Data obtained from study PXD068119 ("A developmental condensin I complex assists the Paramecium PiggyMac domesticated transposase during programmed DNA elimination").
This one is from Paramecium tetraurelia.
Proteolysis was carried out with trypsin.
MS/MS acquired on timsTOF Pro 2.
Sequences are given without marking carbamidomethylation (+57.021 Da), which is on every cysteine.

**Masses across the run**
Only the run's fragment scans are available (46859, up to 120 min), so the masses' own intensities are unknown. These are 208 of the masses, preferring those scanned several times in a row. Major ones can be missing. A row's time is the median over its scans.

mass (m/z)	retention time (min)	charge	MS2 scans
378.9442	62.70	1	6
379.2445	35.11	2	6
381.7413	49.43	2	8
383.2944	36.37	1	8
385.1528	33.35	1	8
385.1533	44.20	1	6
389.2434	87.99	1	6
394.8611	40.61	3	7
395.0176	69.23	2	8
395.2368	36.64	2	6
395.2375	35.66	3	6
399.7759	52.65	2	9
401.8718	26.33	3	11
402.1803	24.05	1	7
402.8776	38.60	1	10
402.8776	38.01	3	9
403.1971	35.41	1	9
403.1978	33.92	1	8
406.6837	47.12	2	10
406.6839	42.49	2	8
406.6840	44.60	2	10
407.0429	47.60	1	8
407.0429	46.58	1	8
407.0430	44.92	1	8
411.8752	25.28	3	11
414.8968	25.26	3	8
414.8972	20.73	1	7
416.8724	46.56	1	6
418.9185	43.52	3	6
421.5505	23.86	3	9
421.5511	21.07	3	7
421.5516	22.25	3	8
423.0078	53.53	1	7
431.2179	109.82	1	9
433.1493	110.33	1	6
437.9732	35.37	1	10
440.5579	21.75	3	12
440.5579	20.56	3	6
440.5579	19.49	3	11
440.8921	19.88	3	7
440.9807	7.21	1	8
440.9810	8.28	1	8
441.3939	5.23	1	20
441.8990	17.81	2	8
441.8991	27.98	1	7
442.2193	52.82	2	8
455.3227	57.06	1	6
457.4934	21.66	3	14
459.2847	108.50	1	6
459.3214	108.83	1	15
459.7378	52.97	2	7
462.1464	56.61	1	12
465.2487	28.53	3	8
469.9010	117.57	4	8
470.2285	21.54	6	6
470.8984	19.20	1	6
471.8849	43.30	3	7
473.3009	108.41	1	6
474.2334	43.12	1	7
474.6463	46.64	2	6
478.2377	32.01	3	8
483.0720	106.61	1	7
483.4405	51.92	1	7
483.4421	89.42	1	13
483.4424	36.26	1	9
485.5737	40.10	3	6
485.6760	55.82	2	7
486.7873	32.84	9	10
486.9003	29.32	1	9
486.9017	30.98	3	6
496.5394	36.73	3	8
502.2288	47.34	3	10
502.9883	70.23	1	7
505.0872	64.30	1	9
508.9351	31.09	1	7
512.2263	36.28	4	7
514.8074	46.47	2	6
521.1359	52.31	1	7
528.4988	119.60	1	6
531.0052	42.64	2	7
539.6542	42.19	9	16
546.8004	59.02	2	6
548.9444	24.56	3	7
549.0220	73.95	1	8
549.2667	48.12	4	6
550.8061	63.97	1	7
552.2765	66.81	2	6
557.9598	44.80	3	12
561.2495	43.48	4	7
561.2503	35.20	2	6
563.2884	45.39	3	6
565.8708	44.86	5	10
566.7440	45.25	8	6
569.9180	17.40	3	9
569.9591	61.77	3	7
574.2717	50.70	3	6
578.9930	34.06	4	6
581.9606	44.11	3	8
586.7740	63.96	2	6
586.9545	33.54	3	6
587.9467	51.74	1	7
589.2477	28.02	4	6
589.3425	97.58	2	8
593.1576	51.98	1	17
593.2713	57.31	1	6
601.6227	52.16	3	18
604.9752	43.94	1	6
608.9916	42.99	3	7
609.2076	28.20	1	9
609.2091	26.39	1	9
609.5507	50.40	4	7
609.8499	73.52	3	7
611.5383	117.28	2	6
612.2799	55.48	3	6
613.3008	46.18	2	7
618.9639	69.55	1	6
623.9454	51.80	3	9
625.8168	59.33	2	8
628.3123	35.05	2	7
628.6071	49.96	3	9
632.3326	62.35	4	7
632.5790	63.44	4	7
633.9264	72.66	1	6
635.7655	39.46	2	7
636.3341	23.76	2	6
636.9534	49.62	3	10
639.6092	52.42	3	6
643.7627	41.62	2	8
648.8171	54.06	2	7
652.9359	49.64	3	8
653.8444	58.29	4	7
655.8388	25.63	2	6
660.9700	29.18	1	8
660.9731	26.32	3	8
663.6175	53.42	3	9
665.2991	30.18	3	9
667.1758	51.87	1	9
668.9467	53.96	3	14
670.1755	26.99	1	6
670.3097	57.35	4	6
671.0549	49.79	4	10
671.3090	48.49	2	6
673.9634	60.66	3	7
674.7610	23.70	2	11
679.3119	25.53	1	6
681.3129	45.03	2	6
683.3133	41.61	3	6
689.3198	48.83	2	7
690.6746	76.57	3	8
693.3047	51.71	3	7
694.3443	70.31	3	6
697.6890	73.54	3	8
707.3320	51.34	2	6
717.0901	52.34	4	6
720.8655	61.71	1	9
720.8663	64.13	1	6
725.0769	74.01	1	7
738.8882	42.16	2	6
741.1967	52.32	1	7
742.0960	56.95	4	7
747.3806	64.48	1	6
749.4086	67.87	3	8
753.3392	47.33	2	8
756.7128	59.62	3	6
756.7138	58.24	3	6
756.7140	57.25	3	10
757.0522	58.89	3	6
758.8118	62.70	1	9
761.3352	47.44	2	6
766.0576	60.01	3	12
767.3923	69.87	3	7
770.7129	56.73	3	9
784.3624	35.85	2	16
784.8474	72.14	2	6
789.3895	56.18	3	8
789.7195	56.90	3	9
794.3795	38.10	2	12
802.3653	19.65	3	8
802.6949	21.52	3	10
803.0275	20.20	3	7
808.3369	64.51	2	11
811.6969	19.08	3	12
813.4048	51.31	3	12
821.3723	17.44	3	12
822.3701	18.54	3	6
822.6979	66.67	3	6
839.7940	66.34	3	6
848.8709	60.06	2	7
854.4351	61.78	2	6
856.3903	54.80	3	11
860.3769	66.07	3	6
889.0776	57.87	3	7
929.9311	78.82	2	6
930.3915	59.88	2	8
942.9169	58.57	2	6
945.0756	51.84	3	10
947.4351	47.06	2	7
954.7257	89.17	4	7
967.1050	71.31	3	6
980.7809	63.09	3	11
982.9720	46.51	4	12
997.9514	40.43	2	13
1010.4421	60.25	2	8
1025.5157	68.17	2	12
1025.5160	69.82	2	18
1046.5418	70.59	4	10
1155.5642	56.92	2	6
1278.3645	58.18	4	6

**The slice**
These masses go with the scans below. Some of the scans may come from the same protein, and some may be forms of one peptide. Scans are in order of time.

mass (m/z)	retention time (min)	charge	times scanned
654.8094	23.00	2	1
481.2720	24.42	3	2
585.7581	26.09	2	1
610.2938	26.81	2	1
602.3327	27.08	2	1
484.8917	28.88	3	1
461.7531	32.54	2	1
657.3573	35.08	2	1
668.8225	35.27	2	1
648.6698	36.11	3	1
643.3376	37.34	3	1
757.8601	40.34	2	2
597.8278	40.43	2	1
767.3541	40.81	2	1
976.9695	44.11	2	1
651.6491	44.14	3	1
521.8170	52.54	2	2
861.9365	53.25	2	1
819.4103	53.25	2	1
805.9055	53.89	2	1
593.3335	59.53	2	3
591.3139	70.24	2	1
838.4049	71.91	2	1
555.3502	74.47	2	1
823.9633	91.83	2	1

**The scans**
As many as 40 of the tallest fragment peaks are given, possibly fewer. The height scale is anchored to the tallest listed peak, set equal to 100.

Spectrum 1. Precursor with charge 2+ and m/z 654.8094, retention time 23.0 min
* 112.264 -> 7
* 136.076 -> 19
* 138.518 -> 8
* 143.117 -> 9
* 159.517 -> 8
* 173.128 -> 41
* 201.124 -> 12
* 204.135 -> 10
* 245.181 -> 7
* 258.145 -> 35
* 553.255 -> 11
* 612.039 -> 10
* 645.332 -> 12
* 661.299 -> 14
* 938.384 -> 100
Matched peaks: 204.135 (y2+ +GK); 938.384 (y8+); 201.124 (b2+ +SL); 258.145 (b3+ +G); 173.128 (a2+)
Hits:
1) SLGISQEM(+15.99)DQGK | strong, 90%

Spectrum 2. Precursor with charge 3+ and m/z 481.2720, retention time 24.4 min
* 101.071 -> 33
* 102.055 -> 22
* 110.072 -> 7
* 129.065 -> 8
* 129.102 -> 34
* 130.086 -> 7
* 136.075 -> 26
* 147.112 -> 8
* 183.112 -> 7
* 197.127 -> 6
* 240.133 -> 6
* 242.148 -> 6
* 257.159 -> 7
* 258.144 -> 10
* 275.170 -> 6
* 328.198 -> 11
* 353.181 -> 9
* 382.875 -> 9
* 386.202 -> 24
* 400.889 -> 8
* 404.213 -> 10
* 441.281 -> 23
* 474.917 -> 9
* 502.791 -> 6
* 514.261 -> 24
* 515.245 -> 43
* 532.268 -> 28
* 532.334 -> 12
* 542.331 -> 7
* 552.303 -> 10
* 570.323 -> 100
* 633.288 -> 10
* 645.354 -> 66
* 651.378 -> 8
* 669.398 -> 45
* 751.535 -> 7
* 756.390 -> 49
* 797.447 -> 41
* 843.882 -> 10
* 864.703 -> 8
Matched peaks: 147.112 (y1+ +K); 275.170 (y2+ +Q); 404.213 (y3+ +E); 532.268 (y4+ +Q); 645.354 (y5+ +I); 328.198 (b3+ +KAQ); 441.281 (b4+ +L); 570.323 (b5+ +E); 669.398 (b6+ +V); 797.447 (b7+ +Q); 129.102 (y1-H2O+); 130.086 (y1-NH3+); 257.159 (y2-H2O+); 258.144 (y2-NH3+); 386.202 (y3-H2O+); 514.261 (y4-H2O+); 515.245 (y4-NH3+); 756.390 (y6-NH3+); 183.112 (b2-NH3+); 651.378 (b6-H2O+); 542.331 (a5+); 242.148 (int. QL); 101.071 (imm. Q); 102.055 (imm. E)
Hits:
1) KAQLEVQIQEQK | very strong, 99%

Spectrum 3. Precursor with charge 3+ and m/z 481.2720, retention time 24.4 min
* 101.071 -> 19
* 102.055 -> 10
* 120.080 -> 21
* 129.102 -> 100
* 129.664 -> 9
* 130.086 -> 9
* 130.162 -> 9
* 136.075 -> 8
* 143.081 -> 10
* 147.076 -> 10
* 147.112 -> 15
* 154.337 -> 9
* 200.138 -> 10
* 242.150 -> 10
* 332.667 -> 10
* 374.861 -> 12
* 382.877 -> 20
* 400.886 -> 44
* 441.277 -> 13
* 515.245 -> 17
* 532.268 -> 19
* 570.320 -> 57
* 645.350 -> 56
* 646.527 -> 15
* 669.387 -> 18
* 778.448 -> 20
Same precursor as scan 2 and at about the same time. The peaks in common include that scan's b4+, b5+, b6+, y1+, y4+ and y5+.
Matched peaks: 147.112 (y1+ +K); 532.268 (y4+ +QEQ); 645.350 (y5+ +I); 200.138 (b2+ +KA); 441.277 (b4+ +QL); 570.320 (b5+ +E); 669.387 (b6+ +V); 129.102 (y1-H2O+); 130.086 (y1-NH3+); 515.245 (y4-NH3+); 101.071 (imm. Q); 102.055 (imm. E)
Hits:
1) KAQLEVQIQEQK | very strong, 99%

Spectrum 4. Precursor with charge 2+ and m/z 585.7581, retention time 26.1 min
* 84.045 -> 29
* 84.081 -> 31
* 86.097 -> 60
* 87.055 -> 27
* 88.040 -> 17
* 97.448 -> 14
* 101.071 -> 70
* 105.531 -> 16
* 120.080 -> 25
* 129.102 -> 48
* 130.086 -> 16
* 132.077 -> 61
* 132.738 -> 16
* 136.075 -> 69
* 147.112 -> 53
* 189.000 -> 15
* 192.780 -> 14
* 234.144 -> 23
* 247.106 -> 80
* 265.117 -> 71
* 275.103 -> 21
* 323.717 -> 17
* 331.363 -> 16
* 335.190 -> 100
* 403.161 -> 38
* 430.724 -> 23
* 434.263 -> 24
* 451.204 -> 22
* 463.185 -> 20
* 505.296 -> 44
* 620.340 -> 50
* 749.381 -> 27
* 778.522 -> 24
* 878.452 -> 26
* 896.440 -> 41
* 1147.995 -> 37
Matched peaks: 147.112 (y1+ +K); 234.144 (y2+ +S); 335.190 (y3+ +T); 434.263 (y4+ +V); 505.296 (y5+ +A); 896.440 (y8+ +DEF); 129.102 (y1-H2O+); 130.086 (y1-NH3+); 87.055 (a1+); 84.045 (imm. E-H2O); 84.081 (imm. K-NH3); 88.040 (imm. D); 120.080 (imm. F)
Hits:
1) NCDEFAVTSK | very strong, 99%

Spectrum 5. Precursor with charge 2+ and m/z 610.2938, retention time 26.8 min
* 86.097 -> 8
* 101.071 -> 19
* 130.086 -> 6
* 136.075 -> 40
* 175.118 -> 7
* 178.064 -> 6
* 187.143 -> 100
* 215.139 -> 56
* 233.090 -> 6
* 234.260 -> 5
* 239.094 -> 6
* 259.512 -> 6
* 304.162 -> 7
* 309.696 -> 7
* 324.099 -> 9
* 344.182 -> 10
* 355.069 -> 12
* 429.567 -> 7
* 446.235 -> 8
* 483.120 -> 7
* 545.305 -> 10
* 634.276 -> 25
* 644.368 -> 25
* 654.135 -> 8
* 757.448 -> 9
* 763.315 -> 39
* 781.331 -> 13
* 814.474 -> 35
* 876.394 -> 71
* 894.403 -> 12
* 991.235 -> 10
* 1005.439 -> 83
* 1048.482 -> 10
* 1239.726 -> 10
Matched peaks: 175.118 (y1+ +R); 304.162 (y2+ +E); 634.276 (y5+ +NSE); 763.315 (y6+ +E); 876.394 (y7+ +L); 1005.439 (y8+ +E); 215.139 (b2+ +TL); 344.182 (b3+ +E); 187.143 (a2+); 86.097 (imm. L/I)
Hits:
1) TLELENSEER | very strong, 99%

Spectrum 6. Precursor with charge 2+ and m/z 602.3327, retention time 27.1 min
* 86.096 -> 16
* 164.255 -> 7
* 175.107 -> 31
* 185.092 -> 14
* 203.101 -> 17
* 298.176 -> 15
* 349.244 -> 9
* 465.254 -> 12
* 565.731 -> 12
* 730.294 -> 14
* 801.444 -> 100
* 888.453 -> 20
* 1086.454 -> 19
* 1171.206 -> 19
Matched peaks: 801.444 (y8+); 203.101 (b2+ +TT); 185.092 (b2-H2O+); 298.176 (b3-H2O+); 175.107 (a2+); 86.096 (imm. L/I)
Hits:
1) TTLSPGSNVVTK | weak, 60%

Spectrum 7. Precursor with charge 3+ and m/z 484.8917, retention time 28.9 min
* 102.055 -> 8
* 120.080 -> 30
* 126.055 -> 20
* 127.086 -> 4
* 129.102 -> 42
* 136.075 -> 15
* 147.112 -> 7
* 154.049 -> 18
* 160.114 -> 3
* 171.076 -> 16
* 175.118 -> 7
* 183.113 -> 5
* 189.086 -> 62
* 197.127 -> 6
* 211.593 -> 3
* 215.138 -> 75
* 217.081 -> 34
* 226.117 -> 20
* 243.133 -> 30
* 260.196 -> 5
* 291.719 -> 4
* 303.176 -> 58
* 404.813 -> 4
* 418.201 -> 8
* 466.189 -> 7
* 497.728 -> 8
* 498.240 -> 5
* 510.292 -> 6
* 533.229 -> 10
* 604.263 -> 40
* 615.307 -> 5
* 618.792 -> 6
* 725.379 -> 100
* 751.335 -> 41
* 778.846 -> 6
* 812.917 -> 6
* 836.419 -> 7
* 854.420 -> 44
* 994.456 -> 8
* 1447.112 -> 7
Matched peaks: 175.118 (y1+ +R); 303.176 (y2+ +Q); 418.201 (y3+ +D); 533.229 (y4+ +D); 604.263 (y5+ +A); 751.335 (y6+ +F); 994.456 (y8+ +DK); 497.728 (y8++); 618.792 (y10++ +EL); 217.081 (b2+ +SE); 189.086 (a2+); 102.055 (imm. E); 120.080 (imm. F)
Hits:
1) SEELDKFADDQR | very strong, 99%

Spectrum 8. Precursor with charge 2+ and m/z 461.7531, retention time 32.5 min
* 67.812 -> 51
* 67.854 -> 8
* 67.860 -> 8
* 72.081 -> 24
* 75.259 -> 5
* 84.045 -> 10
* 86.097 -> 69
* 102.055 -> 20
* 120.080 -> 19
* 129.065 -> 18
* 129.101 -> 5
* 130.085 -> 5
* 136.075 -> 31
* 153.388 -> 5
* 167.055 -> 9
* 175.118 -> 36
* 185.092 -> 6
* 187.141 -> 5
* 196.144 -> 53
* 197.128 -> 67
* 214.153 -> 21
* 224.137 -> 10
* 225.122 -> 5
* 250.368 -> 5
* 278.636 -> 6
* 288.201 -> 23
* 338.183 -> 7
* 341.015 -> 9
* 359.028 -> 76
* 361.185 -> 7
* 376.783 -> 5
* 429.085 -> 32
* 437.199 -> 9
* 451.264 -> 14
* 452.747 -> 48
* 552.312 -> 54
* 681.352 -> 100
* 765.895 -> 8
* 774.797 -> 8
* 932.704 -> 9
Matched peaks: 175.118 (y1+ +R); 288.201 (y2+ +L); 451.264 (y3+ +Y); 552.312 (y4+ +T); 681.352 (y5+ +E); 224.137 (b2-H2O+); 225.122 (b2-NH3+); 214.153 (a2+); 452.747 (prec-H2O++); 84.045 (imm. E-H2O); 86.097 (imm. L/I); 102.055 (imm. E); 136.075 (imm. Y)
Hits:
1) QIETYLR | strong, 95%

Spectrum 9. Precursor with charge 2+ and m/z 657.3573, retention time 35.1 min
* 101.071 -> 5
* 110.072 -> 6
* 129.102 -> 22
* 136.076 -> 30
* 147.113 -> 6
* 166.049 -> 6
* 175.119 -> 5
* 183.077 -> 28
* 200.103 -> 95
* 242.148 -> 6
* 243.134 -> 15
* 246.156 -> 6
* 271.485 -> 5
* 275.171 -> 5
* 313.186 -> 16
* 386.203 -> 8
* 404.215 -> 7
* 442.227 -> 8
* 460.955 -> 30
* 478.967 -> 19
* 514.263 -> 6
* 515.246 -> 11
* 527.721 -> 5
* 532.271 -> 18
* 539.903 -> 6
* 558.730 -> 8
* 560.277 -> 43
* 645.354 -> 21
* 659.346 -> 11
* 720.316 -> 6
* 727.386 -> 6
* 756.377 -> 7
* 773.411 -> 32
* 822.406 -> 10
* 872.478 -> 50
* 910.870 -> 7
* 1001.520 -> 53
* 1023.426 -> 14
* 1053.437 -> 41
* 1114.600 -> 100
Against scan 2, the neutral mass is about 128.09 Da lighter. Recurring here: that scan's y1+, y2+, y3+, y4+ and y5+. Moved by the same mass: scan 2's b3+ to 200.103 (b2+ here), b4+ to 313.186 (b3+ here), b5+ to 442.227 (b4+ here).
Matched peaks: 147.113 (y1+ +K); 275.171 (y2+ +Q); 404.215 (y3+ +E); 532.271 (y4+ +Q); 645.354 (y5+ +I); 773.411 (y6+ +Q); 872.478 (y7+ +V); 1001.520 (y8+ +E); 1114.600 (y9+ +L); 200.103 (b2+ +AQ); 313.186 (b3+ +L); 442.227 (b4+ +E); 129.102 (y1-H2O+); 386.203 (y3-H2O+); 514.263 (y4-H2O+); 515.246 (y4-NH3+); 756.377 (y6-NH3+); 183.077 (b2-NH3+); 242.148 (int. QL); 243.134 (int. LE); 101.071 (imm. Q)
Hits:
1) AQLEVQIQEQK | very strong, 99%

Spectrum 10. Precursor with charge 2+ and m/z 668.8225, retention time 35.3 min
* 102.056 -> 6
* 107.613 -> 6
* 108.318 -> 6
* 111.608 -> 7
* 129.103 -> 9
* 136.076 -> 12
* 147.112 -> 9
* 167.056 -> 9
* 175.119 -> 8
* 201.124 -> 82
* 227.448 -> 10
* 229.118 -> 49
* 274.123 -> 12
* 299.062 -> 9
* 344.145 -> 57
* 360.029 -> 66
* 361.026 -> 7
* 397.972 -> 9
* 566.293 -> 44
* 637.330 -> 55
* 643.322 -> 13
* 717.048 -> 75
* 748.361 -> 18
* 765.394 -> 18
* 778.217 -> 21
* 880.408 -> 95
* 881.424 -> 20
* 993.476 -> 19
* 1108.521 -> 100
Matched peaks: 147.112 (y1+ +K); 566.293 (y5+); 637.330 (y6+ +A); 765.394 (y7+ +Q); 880.408 (y8+ +D); 1108.521 (y10+ +DI); 229.118 (b2+ +VE); 344.145 (b3+ +D); 129.103 (y1-H2O+); 748.361 (y7-NH3+); 201.124 (a2+); 102.056 (imm. E)
Hits:
1) VEDIDQAGQSFK | very strong, 99%

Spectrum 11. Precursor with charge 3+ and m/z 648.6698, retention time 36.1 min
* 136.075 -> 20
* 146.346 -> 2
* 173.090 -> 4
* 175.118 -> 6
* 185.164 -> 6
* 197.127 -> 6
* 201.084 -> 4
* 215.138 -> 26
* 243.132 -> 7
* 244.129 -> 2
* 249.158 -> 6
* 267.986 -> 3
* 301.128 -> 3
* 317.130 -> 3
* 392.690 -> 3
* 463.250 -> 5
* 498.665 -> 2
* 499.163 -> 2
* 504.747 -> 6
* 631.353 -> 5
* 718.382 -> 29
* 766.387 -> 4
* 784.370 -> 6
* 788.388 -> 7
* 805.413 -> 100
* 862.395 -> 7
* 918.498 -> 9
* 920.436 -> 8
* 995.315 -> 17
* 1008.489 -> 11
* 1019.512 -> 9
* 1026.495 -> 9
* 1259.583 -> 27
Matched peaks: 175.118 (y1+ +R); 631.353 (y5+); 718.382 (y6+ +S); 805.413 (y7+ +S); 918.498 (y8+ +I); 243.132 (b2+ +EI); 1026.495 (b8+); 788.388 (y7-NH3+); 766.387 (b6-H2O+); 1008.489 (b8-H2O+); 504.747 (b8-H2O++); 215.138 (a2+); 301.128 (int. YH); 136.075 (imm. Y)
Hits:
1) EILYHQNQISSNTQLR | strong, 90%

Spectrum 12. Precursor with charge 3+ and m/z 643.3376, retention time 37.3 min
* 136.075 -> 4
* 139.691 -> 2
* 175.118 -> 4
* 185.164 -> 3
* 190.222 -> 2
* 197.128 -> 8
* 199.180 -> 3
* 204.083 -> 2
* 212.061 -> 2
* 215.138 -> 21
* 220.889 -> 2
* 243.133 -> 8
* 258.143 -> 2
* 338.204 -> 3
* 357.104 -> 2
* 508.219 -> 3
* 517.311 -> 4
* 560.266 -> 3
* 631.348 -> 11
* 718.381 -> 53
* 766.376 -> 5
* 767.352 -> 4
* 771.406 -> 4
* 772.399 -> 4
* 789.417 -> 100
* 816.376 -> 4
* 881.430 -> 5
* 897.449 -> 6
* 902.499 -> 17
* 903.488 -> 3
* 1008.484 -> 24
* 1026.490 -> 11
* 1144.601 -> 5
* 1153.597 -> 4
Matched peaks: 175.118 (y1+ +R); 517.311 (y4+ +TQL); 631.348 (y5+ +N); 718.381 (y6+ +S); 789.417 (y7+ +A); 902.499 (y8+ +I); 1144.601 (y10+ +NQ); 243.133 (b2+ +EI); 1026.490 (b8+); 771.406 (y7-H2O+); 338.204 (b3-H2O+); 1008.484 (b8-H2O+); 215.138 (a2+); 136.075 (imm. Y)
Hits:
1) EILYHQNQIASNTQLR | very strong, 99%

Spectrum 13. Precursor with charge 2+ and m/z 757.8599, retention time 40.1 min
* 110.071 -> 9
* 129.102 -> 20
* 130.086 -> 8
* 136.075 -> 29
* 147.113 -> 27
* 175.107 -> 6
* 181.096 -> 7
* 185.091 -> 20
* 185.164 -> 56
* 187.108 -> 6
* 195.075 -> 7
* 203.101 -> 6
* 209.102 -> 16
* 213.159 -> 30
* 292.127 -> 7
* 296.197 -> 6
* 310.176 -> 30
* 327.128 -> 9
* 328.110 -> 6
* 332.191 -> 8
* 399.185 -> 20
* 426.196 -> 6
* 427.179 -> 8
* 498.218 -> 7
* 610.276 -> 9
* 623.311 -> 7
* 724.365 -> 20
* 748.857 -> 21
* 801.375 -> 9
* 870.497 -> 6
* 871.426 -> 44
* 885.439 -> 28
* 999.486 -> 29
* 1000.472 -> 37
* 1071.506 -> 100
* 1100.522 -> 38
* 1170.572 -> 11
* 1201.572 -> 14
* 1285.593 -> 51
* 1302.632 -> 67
Matched peaks: 147.113 (y1+ +K); 332.191 (y3+ +GQ); 623.311 (y5+ +YQ); 724.365 (y6+ +T); 871.426 (y7+ +F); 1000.472 (y8+ +E); 1071.506 (y9+ +A); 1170.572 (y10+ +V); 1285.593 (y11+ +D); 129.102 (y1-H2O+); 130.086 (y1-NH3+); 327.128 (b3-H2O+); 328.110 (b3-NH3+); 426.196 (b4-H2O+); 427.179 (b4-NH3+); 498.218 (b5-NH3+); 748.857 (prec-H2O++); 292.127 (int. YQ); 136.075 (imm. Y)
Hits:
1) QTDVAEFTYQGQK | very strong, 99%
Apparently also in the isolation window: LVTTTNSNQFVYK/2 at m/z 757.90, with 213.159 (b2+); 310.176 (y2+); 885.439 (y7+); 999.486 (y8+); 1201.572 (y10+); 1302.632 (y11+)

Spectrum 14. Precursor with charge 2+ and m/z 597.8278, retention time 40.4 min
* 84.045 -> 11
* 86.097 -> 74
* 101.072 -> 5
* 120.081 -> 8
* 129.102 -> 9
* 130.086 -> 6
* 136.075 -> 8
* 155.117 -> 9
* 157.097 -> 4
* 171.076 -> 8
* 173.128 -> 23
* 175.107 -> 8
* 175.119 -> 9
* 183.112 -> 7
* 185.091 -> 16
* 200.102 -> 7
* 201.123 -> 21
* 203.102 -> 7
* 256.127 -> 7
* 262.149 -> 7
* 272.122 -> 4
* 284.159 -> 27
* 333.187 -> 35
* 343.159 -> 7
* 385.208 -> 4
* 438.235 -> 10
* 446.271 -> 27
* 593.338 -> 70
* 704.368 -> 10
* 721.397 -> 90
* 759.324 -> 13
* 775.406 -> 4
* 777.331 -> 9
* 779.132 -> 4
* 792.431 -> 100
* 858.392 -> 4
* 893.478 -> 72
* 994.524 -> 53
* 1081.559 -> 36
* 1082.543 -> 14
Matched peaks: 175.119 (y1+ +R); 262.149 (y2+ +S); 333.187 (y3+ +A); 446.271 (y4+ +I); 593.338 (y5+ +F); 721.397 (y6+ +Q); 792.431 (y7+ +A); 893.478 (y8+ +T); 994.524 (y9+ +T); 1081.559 (y10+ +S); 201.123 (b2+ +LS); 704.368 (y6-NH3+); 775.406 (y7-NH3+); 438.235 (y8-H2O++); 183.112 (b2-H2O+); 284.159 (b3-H2O+); 385.208 (b4-H2O+); 173.128 (a2+); 175.107 (int. TT-CO); 185.091 (int. TT-H2O); 200.102 (int. AQ); 203.102 (int. TT); 84.045 (imm. Q-NH3); 86.097 (imm. L/I); 101.072 (imm. Q); 120.081 (imm. F)
Hits:
1) LSTTAQFIASR | very strong, 99%

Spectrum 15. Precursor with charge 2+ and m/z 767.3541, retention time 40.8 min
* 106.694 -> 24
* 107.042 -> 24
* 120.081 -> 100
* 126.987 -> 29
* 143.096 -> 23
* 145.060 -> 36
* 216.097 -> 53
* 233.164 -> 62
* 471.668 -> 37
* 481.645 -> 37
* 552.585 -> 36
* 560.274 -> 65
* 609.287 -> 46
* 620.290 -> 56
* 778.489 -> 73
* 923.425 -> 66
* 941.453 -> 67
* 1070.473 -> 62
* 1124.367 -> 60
Matched peaks: 609.287 (y5+); 941.453 (y8+ +GQF); 1070.473 (y9+ +E); 145.060 (b2+ +SG); 216.097 (b3+ +A); 120.081 (imm. F)
Hits:
1) SGATFEGQFYQGNK | strong, 90%

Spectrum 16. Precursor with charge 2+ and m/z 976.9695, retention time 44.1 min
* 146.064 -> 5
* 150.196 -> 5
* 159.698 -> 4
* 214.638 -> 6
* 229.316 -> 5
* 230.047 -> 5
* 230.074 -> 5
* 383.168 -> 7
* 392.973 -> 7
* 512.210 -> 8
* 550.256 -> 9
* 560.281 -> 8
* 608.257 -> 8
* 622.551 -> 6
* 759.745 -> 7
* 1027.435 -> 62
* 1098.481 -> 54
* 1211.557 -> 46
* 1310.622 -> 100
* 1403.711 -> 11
Matched peaks: 550.256 (y6+); 1027.435 (y10+); 1098.481 (y11+ +A); 1211.557 (y12+ +L); 1310.622 (y13+ +V); 512.210 (b5-H2O+)
Hits:
1) EGNQTIVLAGQEYGSGSSR | strong, 90%

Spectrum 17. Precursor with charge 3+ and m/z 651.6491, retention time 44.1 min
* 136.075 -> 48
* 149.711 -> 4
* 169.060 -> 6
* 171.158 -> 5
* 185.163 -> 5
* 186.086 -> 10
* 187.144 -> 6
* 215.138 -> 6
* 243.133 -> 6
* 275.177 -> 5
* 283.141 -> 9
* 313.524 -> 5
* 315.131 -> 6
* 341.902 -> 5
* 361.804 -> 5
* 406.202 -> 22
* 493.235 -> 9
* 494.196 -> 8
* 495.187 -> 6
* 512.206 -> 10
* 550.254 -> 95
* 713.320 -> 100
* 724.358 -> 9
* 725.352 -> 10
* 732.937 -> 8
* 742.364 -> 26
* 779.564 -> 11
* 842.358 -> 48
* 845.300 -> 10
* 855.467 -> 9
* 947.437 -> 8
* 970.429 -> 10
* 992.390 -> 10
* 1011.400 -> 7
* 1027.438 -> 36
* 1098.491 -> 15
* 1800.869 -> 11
Same neutral mass as scan 16, in a different charge state and at about the same time. Recurring here: that scan's y6+, y10+ and y11+.
Matched peaks: 406.202 (y4+); 493.235 (y5+ +S); 550.254 (y6+ +G); 713.320 (y7+ +Y); 842.358 (y8+ +E); 970.429 (y9+ +Q); 1027.438 (y10+ +G); 1098.491 (y11+ +A); 742.364 (b7+); 855.467 (b8+ +L); 169.060 (b2-H2O+); 512.206 (b5-H2O+); 724.358 (b7-H2O+); 725.352 (b7-NH3+); 186.086 (int. GQ); 187.144 (int. TI-CO); 215.138 (int. TI); 315.131 (int. GQE); 136.075 (imm. Y)
Hits:
1) EGNQTIVLAGQEYGSGSSR | very strong, 99%

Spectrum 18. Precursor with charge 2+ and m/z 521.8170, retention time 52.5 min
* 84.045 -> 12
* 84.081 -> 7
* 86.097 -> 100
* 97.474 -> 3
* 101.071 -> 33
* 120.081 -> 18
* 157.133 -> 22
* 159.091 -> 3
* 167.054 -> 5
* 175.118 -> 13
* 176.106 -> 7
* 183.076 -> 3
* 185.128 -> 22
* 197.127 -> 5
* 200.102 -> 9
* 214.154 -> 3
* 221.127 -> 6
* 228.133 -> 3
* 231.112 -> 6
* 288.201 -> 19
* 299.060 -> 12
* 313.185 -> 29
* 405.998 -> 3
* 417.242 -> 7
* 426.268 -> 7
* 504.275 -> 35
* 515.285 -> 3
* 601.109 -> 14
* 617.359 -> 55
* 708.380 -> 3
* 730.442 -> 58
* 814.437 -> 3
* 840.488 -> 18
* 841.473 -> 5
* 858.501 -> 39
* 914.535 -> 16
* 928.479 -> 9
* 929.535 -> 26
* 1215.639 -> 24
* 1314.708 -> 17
Matched peaks: 175.118 (y1+ +R); 288.201 (y2+ +I); 417.242 (y3+ +E); 504.275 (y4+ +S); 617.359 (y5+ +L); 730.442 (y6+ +L); 858.501 (y7+ +Q); 929.535 (y8+ +A); 185.128 (b2+ +IA); 313.185 (b3+ +Q); 426.268 (b4+ +L); 840.488 (y7-H2O+); 841.473 (y7-NH3+); 157.133 (a2+); 200.102 (int. AQ); 84.045 (imm. E-H2O); 86.097 (imm. L/I); 101.071 (imm. Q)
Hits:
1) IAQLLSEIR | very strong, 99%

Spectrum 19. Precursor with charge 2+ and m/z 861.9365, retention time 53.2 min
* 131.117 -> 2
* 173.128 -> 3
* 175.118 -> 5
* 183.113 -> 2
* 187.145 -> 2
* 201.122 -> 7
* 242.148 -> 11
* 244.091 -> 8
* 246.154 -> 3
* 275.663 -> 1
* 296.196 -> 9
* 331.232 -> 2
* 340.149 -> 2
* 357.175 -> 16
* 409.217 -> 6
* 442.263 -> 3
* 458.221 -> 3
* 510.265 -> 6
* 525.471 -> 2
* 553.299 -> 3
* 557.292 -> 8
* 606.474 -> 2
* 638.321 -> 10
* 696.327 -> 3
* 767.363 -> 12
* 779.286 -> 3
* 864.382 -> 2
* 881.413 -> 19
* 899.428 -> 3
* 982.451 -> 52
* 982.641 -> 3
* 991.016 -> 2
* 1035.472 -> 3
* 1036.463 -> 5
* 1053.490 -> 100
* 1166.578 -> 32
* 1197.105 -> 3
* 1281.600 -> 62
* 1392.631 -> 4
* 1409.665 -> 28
Matched peaks: 175.118 (y1+ +R); 246.154 (y2+ +A); 409.217 (y3+ +Y); 510.265 (y4+ +T); 638.321 (y5+ +Q); 767.363 (y6+ +E); 881.413 (y7+ +N); 982.451 (y8+ +T); 1053.490 (y9+ +A); 1166.578 (y10+ +I); 1281.600 (y11+ +D); 1409.665 (y12+ +Q); 201.122 (b2+ +VT); 442.263 (b4+ +IQ); 557.292 (b5+ +D); 864.382 (y7-NH3+); 1035.472 (y9-H2O+); 1036.463 (y9-NH3+); 1392.631 (y12-NH3+); 696.327 (y12-H2O++); 183.113 (b2-H2O+); 296.196 (b3-H2O+); 173.128 (a2+); 242.148 (int. IQ); 244.091 (int. QD); 357.175 (int. IQD); 458.221 (int. TIQD)
Hits:
1) VTIQDIATNEQTYAR | very strong, 99%

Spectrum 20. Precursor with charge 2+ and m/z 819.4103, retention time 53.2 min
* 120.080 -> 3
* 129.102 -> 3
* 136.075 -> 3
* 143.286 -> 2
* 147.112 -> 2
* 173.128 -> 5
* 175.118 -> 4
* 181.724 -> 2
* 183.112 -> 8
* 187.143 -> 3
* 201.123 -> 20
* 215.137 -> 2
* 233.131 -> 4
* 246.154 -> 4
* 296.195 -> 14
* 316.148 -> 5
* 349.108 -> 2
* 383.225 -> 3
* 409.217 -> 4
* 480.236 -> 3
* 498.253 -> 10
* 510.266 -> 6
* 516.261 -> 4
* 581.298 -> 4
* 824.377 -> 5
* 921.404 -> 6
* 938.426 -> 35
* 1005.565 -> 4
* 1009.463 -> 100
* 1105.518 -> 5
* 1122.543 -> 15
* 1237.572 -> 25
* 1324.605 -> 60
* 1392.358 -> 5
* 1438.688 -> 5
Matched peaks: 175.118 (y1+ +R); 246.154 (y2+ +A); 409.217 (y3+ +Y); 510.266 (y4+ +T); 581.298 (y5+ +A); 824.377 (y7+ +NE); 938.426 (y8+ +N); 1009.463 (y9+ +A); 1122.543 (y10+ +I); 1237.572 (y11+ +D); 1324.605 (y12+ +S); 201.123 (b2+ +VT); 516.261 (b5+ +ISD); 921.404 (y8-NH3+); 1105.518 (y10-NH3+); 183.112 (b2-H2O+); 296.195 (b3-H2O+); 383.225 (b4-H2O+); 498.253 (b5-H2O+); 173.128 (a2+); 187.143 (int. TI-CO); 215.137 (int. TI); 316.148 (int. ISD); 136.075 (imm. Y)
Hits:
1) VTISDIANNEATYAR | very strong, 99%

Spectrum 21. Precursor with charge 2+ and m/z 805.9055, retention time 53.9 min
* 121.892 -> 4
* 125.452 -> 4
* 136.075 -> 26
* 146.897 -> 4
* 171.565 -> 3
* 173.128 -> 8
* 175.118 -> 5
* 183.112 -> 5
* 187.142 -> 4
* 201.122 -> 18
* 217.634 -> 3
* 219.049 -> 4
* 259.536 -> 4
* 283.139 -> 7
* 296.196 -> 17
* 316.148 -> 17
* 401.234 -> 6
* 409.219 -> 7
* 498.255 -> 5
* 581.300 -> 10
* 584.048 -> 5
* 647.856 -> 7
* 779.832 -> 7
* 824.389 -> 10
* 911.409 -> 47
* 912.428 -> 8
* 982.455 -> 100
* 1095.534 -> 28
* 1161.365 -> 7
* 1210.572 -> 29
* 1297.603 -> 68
Matched peaks: 175.118 (y1+ +R); 409.219 (y3+ +YA); 581.300 (y5+ +AT); 824.389 (y7+ +NE); 911.409 (y8+ +S); 982.455 (y9+ +A); 1095.534 (y10+ +I); 1210.572 (y11+ +D); 1297.603 (y12+ +S); 201.122 (b2+ +VT); 401.234 (b4+ +IS); 183.112 (b2-H2O+); 296.196 (b3-H2O+); 498.255 (b5-H2O+); 173.128 (a2+); 316.148 (int. ISD); 136.075 (imm. Y)
Hits:
1) VTISDIASNEATYAR | very strong, 99%

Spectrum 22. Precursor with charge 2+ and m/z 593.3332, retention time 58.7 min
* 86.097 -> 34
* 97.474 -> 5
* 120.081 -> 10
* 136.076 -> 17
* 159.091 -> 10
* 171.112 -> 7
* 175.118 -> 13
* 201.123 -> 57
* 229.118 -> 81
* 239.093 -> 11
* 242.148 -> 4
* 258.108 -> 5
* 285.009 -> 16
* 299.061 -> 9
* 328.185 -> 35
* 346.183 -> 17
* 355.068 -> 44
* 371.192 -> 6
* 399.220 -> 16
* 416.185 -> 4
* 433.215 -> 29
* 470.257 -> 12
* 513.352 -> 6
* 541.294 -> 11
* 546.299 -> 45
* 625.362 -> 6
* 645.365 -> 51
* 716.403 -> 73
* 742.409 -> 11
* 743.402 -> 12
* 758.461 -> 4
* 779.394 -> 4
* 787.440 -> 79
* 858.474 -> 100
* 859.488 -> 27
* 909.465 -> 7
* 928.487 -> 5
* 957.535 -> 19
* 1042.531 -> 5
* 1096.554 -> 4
Matched peaks: 175.118 (y1+ +R); 346.183 (y3+ +GN); 433.215 (y4+ +S); 546.299 (y5+ +L); 645.365 (y6+ +V); 716.403 (y7+ +A); 787.440 (y8+ +A); 858.474 (y9+ +A); 957.535 (y10+ +V); 229.118 (b2+ +DL); 328.185 (b3+ +V); 399.220 (b4+ +A); 470.257 (b5+ +A); 541.294 (b6+ +A); 416.185 (y4-NH3+); 201.123 (a2+); 171.112 (int. VA); 242.148 (int. VAA); 86.097 (imm. L/I)
Hits:
1) DLVAAAVLSGNR | very strong, 99%

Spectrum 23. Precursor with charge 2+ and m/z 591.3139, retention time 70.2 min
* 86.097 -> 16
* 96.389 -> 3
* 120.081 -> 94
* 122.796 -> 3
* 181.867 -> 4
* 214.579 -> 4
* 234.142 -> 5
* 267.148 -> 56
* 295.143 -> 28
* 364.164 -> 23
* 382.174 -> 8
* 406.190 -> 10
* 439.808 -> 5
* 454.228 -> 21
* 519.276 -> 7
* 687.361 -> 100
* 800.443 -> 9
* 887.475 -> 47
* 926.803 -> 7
Matched peaks: 234.142 (y2+ +SK); 406.190 (y4+ +GD); 519.276 (y5+ +L); 687.361 (y7+ +PA); 800.443 (y8+ +L); 887.475 (y9+ +S); 295.143 (b2+ +FF); 382.174 (b3+ +S); 364.164 (b3-H2O+); 267.148 (a2+); 454.228 (int. PALGD); 86.097 (imm. L/I); 120.081 (imm. F)
Hits:
1) FFSLPALGDSK | very strong, 99%

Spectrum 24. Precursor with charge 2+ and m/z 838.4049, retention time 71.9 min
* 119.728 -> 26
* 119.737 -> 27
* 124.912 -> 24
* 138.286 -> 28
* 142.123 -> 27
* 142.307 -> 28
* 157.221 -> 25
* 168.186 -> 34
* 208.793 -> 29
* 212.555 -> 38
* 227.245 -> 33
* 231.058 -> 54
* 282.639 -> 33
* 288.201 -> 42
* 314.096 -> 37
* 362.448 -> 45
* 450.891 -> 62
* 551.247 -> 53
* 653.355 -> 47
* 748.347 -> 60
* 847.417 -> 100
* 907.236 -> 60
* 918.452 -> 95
Matched peaks: 288.201 (y2+ +IR); 748.347 (y6+); 847.417 (y7+ +V); 918.452 (y8+ +A); 231.058 (b2+ +DD); 314.096 (b3-H2O+)
Hits:
1) DDTIEALAVSEEDIR | strong, 90%

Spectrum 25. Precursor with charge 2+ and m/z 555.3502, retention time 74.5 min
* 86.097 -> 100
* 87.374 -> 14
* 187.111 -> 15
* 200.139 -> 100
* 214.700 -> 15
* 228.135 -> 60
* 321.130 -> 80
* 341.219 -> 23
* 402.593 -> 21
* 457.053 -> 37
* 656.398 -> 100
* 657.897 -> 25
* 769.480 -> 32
Matched peaks: 656.398 (y6+); 769.480 (y7+ +I); 228.135 (b2+ +NL); 341.219 (b3+ +I); 200.139 (a2+); 86.097 (imm. L/I)
Hits:
1) NLIIPLDLAK | strong, 90%

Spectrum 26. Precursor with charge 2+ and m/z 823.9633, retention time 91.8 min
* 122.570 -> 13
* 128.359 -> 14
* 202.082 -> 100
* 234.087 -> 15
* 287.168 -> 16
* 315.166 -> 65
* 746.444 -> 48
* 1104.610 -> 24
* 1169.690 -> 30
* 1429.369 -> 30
Matched peaks: 746.444 (y6+); 202.082 (b2+ +SN); 315.166 (b3+ +L); 1169.690 (y11-CH4SO+); 287.168 (a3+)
Hits:
1) SNLVGM(+15.99)GILPLEFLK | weak, 60%

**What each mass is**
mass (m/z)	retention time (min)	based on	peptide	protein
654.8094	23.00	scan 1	SLGISQEM(+15.99)DQGK	DNA-directed RNA polymerases I, II, and III subunit RPABC3 (A0DFX5)
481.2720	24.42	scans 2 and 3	KAQLEVQIQEQK	Trichocyst matrix protein (A0CM55)
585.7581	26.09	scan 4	NCDEFAVTSK	Aconitate hydratase (A0DN34)
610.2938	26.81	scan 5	TLELENSEER	Trichocyst matrix protein (A0CM55)
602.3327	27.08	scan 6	TTLSPGSNVVTK (uncertain)	Aconitate hydratase (A0DN34), if the peptide is right
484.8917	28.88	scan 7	SEELDKFADDQR	DNA-directed RNA polymerases I, II, and III subunit RPABC3 (A0DFX5)
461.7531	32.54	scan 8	QIETYLR	Aconitate hydratase (A0DN34)
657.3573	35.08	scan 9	AQLEVQIQEQK	Trichocyst matrix protein (A0CM55)
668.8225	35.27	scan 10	VEDIDQAGQSFK	DNA-directed RNA polymerases I, II, and III subunit RPABC3 (A0DFX5)
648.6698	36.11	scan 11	EILYHQNQISSNTQLR	Trichocyst matrix protein (A0CM55)
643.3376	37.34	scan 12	EILYHQNQIASNTQLR	a variant or close relative of Trichocyst matrix protein (A0CM55)
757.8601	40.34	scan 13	QTDVAEFTYQGQK	Aconitate hydratase (A0DN34)
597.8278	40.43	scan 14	LSTTAQFIASR	a variant or close relative of Trichocyst matrix protein (A0CM55)
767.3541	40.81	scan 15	SGATFEGQFYQGNK	Uncharacterized protein (A0BM59)
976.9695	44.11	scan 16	EGNQTIVLAGQEYGSGSSR	Aconitate hydratase (A0DN34)
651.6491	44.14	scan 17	EGNQTIVLAGQEYGSGSSR	Aconitate hydratase (A0DN34)
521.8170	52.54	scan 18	IAQLLSEIR	Trichocyst matrix protein (A0CM55)
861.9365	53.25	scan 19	VTIQDIATNEQTYAR	Trichocyst matrix protein (A0CM55)
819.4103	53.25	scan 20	VTISDIANNEATYAR	a variant or close relative of Trichocyst matrix protein (A0CM55)
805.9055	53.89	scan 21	VTISDIASNEATYAR	a variant or close relative of Trichocyst matrix protein (A0CM55)
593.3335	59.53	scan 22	DLVAAAVLSGNR	Aconitate hydratase (A0DN34)
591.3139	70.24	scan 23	FFSLPALGDSK	Aconitate hydratase (A0DN34)
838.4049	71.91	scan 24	DDTIEALAVSEEDIR	Trichocyst matrix protein (A0CM55)
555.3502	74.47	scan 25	NLIIPLDLAK	Uncharacterized protein (A0BM59)
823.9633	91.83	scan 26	SNLVGM(+15.99)GILPLEFLK (uncertain)	Aconitate hydratase (A0DN34), if the peptide is right

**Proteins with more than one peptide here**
- Scans 1, 7 and 10: 3 peptides of DNA-directed RNA polymerases I, II, and III subunit RPABC3 (GSPATT00002070001, A0DFX5). These scans cover residues 15-26, 66-77 and 129-140 of its 148 residues.
- Scans 2, 3, 5, 9, 11, 12, 14, 18, 19, 20, 21 and 24: 11 peptides of Trichocyst matrix protein (GSPATT00008351001, A0CM55) or of its close relatives.
- Scans 4, 8, 13, 16, 17, 22 and 23: 6 peptides of Aconitate hydratase (GSPATT00018656001, A0DN34). These scans cover residues 33-43, 61-70, 344-350, 414-426, 530-541 and 767-785 of its 896 residues. Scans 6 and 26 may belong here too.
- Scans 15 and 25: 2 peptides of Uncharacterized protein (GSPATT00030260001, A0BM59). These scans cover residues 9-18 and 147-160 of its 846 residues.